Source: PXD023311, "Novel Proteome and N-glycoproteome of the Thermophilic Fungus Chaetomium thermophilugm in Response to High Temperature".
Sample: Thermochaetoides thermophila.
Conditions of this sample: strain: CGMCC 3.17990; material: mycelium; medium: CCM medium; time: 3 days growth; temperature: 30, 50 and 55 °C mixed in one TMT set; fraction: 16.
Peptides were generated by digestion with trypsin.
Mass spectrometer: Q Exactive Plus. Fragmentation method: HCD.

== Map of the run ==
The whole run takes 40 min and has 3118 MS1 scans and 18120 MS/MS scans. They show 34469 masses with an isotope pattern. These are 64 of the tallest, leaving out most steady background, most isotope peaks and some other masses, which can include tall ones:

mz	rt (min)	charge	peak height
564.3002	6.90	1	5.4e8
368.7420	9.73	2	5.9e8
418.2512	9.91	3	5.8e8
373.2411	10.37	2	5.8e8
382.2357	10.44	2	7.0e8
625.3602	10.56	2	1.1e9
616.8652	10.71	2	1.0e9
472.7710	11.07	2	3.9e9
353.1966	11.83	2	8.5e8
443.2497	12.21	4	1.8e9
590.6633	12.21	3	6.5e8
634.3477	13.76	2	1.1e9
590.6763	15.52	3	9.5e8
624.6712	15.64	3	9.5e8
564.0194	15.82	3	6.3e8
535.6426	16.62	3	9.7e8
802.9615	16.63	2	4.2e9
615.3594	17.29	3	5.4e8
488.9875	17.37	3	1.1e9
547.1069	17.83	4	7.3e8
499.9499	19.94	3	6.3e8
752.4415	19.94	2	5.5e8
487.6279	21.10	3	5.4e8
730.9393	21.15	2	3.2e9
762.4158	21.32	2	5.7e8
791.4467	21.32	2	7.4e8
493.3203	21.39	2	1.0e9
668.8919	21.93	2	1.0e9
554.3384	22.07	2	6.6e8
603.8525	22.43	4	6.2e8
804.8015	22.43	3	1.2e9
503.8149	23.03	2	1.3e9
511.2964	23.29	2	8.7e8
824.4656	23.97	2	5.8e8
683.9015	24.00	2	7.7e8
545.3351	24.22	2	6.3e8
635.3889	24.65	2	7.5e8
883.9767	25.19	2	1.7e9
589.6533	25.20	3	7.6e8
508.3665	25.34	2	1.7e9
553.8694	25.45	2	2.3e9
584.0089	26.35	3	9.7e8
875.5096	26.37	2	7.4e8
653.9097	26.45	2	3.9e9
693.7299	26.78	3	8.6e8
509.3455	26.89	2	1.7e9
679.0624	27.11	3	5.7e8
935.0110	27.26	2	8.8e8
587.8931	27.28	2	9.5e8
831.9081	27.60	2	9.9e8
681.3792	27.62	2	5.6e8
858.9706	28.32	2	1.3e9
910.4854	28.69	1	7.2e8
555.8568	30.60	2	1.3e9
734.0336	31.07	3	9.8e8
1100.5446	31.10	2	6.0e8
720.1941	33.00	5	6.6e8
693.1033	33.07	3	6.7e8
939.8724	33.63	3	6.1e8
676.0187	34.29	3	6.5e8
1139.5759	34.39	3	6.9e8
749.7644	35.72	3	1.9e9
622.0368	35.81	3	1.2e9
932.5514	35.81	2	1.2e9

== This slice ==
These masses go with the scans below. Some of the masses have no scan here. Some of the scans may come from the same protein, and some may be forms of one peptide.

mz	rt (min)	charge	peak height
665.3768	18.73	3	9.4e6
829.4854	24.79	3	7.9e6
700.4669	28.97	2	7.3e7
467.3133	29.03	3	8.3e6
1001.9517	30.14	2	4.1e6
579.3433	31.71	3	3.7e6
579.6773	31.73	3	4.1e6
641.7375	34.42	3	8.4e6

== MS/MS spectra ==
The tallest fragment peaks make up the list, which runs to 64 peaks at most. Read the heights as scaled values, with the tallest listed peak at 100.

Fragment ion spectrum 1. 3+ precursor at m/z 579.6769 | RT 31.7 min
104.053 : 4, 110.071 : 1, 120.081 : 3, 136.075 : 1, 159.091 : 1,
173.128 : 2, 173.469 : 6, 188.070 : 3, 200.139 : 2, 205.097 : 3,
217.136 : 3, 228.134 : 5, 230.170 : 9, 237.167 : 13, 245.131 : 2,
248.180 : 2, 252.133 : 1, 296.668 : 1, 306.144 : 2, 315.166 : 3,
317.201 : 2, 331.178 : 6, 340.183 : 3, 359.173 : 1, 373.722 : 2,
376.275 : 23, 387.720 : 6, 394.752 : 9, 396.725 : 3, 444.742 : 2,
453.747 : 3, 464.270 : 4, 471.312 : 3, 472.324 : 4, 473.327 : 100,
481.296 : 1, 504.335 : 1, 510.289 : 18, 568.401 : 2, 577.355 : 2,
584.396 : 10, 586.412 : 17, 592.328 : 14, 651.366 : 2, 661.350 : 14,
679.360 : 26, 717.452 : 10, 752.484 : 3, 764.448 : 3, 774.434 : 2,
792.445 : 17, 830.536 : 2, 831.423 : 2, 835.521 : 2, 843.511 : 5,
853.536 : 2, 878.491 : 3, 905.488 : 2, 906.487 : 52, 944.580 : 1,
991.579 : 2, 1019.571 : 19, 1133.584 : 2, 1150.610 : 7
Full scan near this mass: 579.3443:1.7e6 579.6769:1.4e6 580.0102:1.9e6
Proposed peptide: (tmt)-SFQSLNLMLPK(tmt) picked at isotope +1 (prob. 0.99)
Fragment assignments:
* 104.05 = immonium M
* 120.08 = immonium F
* 200.14 = internal LN-28
* 217.14 = internal LM-28
* 228.13 = internal LN
* 230.17 = cleaved tag
* 237.17 = y2^2+
* 245.13 = internal LM
* 315.17 = internal SLN
* 317.20 = b1
* 359.17 = internal NLM
* 376.28 = y1
* 464.27 = b2
* 473.33 = y2
* 568.40 = y3-18
* 586.41 = y3
* 592.33 = b3
* 651.37 = a4
* 661.35 = b4-18
* 679.36 = b4
* 717.45 = y4
* 764.45 = a5
* 774.43 = b5-18
* 792.45 = b5
* 830.54 = y5
* 878.49 = a6
* 906.49 = b6
* 944.58 = y6
* 991.58 = a7
* 1019.57 = b7
* 1133.58 = b8-17
* 1150.61 = b8

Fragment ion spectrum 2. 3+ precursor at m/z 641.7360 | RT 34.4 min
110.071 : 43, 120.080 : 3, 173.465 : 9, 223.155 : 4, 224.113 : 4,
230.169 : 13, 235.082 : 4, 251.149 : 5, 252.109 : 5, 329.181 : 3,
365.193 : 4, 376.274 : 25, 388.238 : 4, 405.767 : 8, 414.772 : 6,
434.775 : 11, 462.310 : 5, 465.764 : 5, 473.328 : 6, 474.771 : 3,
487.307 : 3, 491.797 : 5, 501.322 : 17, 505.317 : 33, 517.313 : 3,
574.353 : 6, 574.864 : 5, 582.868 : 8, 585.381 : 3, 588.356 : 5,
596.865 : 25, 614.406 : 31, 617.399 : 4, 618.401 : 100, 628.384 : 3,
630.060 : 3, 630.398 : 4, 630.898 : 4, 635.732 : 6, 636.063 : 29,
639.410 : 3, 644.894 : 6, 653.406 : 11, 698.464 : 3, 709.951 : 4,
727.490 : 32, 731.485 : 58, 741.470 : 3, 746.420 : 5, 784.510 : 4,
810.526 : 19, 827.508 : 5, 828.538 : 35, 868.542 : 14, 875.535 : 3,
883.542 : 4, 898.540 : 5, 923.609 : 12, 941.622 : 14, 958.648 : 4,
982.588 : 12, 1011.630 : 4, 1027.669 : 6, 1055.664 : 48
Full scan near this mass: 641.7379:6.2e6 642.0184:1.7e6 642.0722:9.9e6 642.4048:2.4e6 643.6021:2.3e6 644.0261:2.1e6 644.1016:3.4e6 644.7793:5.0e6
Proposed peptide: (tmt)-SAILLTLNHLLEK(tmt) (prob. 0.99)
Fragment assignments:
* 110.07 = immonium H
* 223.16 = internal HL-28
* 224.11 = internal NH-28
* 230.17 = cleaved tag
* 251.15 = internal HL
* 252.11 = internal NH
* 329.18 = internal TLN
* 365.19 = internal LNH
* 376.27 = y1
* 388.24 = b2
* 434.78 = y5^2+
* 473.33 = a3
* 487.31 = y2-18
* 491.80 = y6^2+
* 501.32 = b3
* 505.32 = y2
* 588.36 = b9-17^2+
* 596.87 = b9^2+
* 614.41 = b4
* 618.40 = y3
* 635.73 = precursor-18^3+
* 636.06 = precursor-17^3+
* 644.89 = b10-17^2+
* 653.41 = b10^2+
* 709.95 = b11^2+
* 727.49 = b5
* 731.49 = y4
* 810.53 = b6-18
* 828.54 = b6
* 868.54 = y5
* 923.61 = b7-18
* 941.62 = b7
* 982.59 = y6
* 1027.67 = a8
* 1055.66 = b8

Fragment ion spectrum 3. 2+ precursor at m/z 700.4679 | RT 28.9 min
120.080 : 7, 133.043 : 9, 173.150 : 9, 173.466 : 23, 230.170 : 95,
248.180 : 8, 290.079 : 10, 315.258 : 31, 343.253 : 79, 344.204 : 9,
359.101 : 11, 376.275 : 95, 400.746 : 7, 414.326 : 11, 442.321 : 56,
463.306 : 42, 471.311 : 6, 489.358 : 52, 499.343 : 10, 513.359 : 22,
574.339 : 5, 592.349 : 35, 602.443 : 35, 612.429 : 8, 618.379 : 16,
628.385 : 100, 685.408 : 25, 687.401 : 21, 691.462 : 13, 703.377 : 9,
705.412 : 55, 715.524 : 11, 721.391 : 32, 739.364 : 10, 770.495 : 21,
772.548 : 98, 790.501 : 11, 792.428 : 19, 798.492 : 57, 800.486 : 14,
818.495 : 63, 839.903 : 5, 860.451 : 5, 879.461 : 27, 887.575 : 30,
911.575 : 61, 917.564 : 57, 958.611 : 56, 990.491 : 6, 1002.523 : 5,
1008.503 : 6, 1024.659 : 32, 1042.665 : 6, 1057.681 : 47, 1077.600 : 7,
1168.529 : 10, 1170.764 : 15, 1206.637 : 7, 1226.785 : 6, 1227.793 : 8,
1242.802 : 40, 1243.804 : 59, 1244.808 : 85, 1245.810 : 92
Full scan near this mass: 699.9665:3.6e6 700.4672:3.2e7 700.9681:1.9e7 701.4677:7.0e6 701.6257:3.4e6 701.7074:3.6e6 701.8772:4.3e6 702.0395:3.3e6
Proposed peptide: (tmt)-LVADGLIIK(tmt) (prob. 0.99)
Fragment assignments:
* 230.17 = cleaved tag
* 315.26 = a1
* 343.25 = b1
* 376.28 = y1
* 414.33 = a2
* 442.32 = b2
* 489.36 = y2
* 513.36 = b3
* 602.44 = y3
* 628.39 = b4
* 685.41 = b5
* 691.46 = precursor-18^2+
* 715.52 = y4
* 770.50 = a6
* 772.55 = y5
* 798.49 = b6
* 887.58 = y6
* 911.58 = b7
* 958.61 = y7
* 1024.66 = b8
* 1057.68 = y8

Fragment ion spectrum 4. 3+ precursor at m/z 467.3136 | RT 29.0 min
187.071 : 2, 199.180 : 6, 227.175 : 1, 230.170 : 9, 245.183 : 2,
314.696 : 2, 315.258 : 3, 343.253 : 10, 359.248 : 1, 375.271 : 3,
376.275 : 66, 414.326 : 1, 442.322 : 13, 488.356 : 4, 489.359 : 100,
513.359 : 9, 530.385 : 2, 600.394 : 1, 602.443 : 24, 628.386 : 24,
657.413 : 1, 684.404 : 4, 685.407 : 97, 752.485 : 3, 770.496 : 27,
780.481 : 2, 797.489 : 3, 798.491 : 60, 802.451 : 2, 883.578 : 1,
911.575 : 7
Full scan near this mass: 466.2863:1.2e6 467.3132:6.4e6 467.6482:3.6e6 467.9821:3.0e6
Same neutral mass as scan 3, at another charge and at about the same time. The peaks in common include that scan's b3, b4, b5, b6, b7, y1, y2 and y3.
Proposed peptide: (tmt)-LVADGLIIK(tmt) (prob. 0.99)
Fragment assignments:
* 187.07 = internal AD
* 199.18 = internal LI-28
* 227.18 = internal LI
* 230.17 = cleaved tag
* 245.18 = y2^2+
* 315.26 = a1
* 343.25 = b1
* 359.25 = y1-17
* 376.28 = y1
* 414.33 = a2
* 442.32 = b2
* 489.36 = y2
* 513.36 = b3
* 600.39 = a4
* 602.44 = y3
* 628.39 = b4
* 657.41 = a5
* 685.41 = b5
* 770.50 = a6
* 780.48 = b6-18
* 798.49 = b6
* 883.58 = a7
* 911.58 = b7

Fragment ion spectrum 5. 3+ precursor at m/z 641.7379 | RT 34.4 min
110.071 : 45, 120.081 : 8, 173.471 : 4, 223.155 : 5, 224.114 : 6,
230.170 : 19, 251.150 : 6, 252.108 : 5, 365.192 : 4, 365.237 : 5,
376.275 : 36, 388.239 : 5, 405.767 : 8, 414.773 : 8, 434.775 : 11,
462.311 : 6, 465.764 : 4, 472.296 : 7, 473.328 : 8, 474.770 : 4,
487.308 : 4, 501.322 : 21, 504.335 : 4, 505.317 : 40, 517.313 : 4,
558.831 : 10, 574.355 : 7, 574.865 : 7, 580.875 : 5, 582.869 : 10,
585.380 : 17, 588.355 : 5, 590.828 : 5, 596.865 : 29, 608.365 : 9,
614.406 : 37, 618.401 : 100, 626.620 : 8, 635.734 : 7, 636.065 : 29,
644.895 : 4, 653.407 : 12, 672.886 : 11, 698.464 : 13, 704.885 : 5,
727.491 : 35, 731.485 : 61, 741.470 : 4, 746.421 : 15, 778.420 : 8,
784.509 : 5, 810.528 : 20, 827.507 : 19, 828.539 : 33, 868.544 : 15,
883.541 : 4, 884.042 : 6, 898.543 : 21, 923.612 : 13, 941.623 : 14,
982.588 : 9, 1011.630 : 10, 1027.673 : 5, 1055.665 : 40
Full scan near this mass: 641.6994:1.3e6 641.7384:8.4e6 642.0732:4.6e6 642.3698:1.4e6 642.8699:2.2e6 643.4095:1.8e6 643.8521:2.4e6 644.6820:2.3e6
Same precursor as scan 2 and at about the same time. Recurring here: scan 2's b10^2+, y1, y2, y3, y4, y5, y5^2+ and y6.
Proposed peptide: (tmt)-SAILLTLNHLLEK(tmt) (prob. 0.99)
Fragment assignments:
* 110.07 = immonium H
* 223.16 = internal HL-28
* 224.11 = internal NH-28
* 230.17 = cleaved tag
* 251.15 = internal HL
* 252.11 = internal NH
* 365.19 = internal LNH
* 376.28 = y1
* 388.24 = b2
* 434.78 = y5^2+
* 473.33 = a3
* 487.31 = y2-18
* 501.32 = b3
* 505.32 = y2
* 588.36 = b9-17^2+
* 596.87 = b9^2+
* 614.41 = b4
* 618.40 = y3
* 635.73 = precursor-18^3+
* 636.07 = precursor-17^3+
* 644.90 = b10-17^2+
* 653.41 = b10^2+
* 727.49 = b5
* 731.49 = y4
* 810.53 = b6-18
* 828.54 = b6
* 868.54 = y5
* 923.61 = b7-18
* 941.62 = b7
* 982.59 = y6
* 1027.67 = a8
* 1055.67 = b8

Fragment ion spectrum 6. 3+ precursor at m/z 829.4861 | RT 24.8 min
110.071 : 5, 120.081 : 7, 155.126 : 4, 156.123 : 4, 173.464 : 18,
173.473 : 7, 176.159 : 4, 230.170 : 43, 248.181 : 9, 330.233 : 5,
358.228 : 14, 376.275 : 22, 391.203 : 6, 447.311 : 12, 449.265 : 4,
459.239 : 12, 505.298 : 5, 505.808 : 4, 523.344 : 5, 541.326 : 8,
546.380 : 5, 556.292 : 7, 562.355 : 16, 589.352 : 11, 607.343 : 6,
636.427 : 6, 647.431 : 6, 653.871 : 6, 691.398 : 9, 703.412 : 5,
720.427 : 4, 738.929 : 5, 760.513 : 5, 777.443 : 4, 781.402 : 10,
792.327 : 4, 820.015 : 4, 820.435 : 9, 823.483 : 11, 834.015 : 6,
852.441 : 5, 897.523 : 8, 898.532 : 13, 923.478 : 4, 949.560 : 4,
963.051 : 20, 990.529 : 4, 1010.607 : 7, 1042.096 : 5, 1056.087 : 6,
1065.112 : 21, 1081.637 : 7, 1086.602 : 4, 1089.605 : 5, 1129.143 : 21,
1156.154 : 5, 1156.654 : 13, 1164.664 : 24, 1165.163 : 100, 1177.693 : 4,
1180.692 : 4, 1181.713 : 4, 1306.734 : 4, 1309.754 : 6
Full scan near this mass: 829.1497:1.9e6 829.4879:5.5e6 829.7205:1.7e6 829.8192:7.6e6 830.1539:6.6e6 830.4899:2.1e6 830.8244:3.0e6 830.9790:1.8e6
Proposed peptide: unknown

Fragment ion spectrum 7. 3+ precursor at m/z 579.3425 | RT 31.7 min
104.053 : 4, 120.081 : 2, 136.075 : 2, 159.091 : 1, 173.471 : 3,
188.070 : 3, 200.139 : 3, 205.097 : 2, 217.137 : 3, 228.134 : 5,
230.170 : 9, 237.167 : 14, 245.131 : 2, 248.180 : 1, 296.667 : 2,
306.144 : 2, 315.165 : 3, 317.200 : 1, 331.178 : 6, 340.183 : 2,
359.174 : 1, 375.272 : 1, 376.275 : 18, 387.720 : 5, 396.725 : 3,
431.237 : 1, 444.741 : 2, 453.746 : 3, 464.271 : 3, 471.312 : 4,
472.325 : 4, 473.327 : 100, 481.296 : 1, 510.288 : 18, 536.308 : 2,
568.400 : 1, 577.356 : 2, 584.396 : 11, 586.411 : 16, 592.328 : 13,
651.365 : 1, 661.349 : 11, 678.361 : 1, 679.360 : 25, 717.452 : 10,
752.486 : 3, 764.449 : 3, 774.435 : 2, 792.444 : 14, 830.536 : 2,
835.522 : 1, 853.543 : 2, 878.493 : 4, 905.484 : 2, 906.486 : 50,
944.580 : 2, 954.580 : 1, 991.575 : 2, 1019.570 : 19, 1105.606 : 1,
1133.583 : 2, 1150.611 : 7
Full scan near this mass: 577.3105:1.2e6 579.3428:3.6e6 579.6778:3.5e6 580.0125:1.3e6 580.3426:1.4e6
Proposed peptide: (tmt)-SFQSLNLMLPK(tmt) (prob. 0.99)
Fragment assignments:
* 104.05 = immonium M
* 120.08 = immonium F
* 200.14 = internal LN-28
* 217.14 = internal LM-28
* 228.13 = internal LN
* 230.17 = cleaved tag
* 237.17 = y2^2+
* 245.13 = internal LM
* 315.17 = internal SLN
* 317.20 = b1
* 359.17 = internal NLM
* 376.28 = y1
* 464.27 = b2
* 473.33 = y2
* 568.40 = y3-18
* 586.41 = y3
* 592.33 = b3
* 651.37 = a4
* 661.35 = b4-18
* 679.36 = b4
* 717.45 = y4
* 764.45 = a5
* 774.44 = b5-18
* 792.44 = b5
* 830.54 = y5
* 878.49 = a6
* 906.49 = b6
* 944.58 = y6
* 991.58 = a7
* 1019.57 = b7
* 1133.58 = b8-17
* 1150.61 = b8

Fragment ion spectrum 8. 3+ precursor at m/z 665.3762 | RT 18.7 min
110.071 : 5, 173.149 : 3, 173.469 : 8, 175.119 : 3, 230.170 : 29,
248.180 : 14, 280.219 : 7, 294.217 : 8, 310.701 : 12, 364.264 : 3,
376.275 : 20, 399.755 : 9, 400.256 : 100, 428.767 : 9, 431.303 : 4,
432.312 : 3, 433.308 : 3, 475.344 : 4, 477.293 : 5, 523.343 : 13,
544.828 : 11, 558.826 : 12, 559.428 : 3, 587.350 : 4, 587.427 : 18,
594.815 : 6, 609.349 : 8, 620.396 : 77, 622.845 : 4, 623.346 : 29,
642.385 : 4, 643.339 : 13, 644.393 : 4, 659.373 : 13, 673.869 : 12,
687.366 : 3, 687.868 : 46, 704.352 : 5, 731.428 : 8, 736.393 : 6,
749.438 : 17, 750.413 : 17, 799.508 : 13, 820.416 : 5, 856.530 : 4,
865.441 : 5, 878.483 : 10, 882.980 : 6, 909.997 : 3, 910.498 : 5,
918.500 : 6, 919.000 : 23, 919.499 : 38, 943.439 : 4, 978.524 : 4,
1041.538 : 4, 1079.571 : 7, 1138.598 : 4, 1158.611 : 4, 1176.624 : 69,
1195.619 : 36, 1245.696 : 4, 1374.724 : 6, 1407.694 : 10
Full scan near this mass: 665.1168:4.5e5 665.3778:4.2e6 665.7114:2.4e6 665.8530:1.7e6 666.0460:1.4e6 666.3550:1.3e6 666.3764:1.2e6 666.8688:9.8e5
Proposed peptide: (tmt)-K(tmt)PDGPYEEPFK(tmt) (prob. 0.99)
Fragment assignments:
* 230.17 = cleaved tag
* 294.22 = b1^2+
* 310.70 = y3^2+
* 376.28 = y1
* 400.26 = b3^2+
* 428.77 = b4^2+
* 477.29 = b5^2+
* 523.34 = y2
* 558.83 = b6^2+
* 559.43 = a1
* 587.43 = b1
* 620.40 = y3
* 623.35 = b7^2+
* 659.37 = precursor-18^3+
* 687.87 = b8^2+
* 704.35 = y10^2+
* 731.43 = y4-18
* 736.39 = b9^2+
* 749.44 = y4
* 799.51 = b3
* 856.53 = b4
* 878.48 = y5
* 1041.54 = y6
* 1138.60 = y7
* 1195.62 = y8
* 1245.70 = b7
* 1374.72 = b8
* 1407.69 = y10

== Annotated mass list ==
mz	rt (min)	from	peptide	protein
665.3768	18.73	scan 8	(tmt)-K(tmt)PDGPYEEPFK(tmt)	Mitochondrial GTPase 2-like protein (G0S8I8)
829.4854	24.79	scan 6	not assigned	-
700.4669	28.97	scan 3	(tmt)-LVADGLIIK(tmt)	Ribosomal protein L19 (G0S9T3)
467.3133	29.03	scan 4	(tmt)-LVADGLIIK(tmt)	Ribosomal protein L19 (G0S9T3)
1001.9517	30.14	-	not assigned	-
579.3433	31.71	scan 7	(tmt)-SFQSLNLMLPK(tmt)	Mitochondrial GTPase 2-like protein (G0S8I8)
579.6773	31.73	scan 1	(tmt)-SFQSLNLMLPK(tmt) picked at isotope +1	Mitochondrial GTPase 2-like protein (G0S8I8)
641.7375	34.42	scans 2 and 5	(tmt)-SAILLTLNHLLEK(tmt)	Ribosomal protein L19 (G0S9T3)

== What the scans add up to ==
- Scans 1, 7 and 8: 2 peptides of Mitochondrial GTPase 2-like protein (CTHT_0030040, G0S8I8, Chaetomium thermophilum). These scans cover residues 1143-1153 and 1323-1333 of its 1423 residues.
- Scans 2, 3, 4 and 5: 2 peptides of Ribosomal protein L19 (CTHT_0047080, G0S9T3, Chaetomium thermophilum). These scans cover residues 2303-2315 and 2750-2758 of its 2898 residues.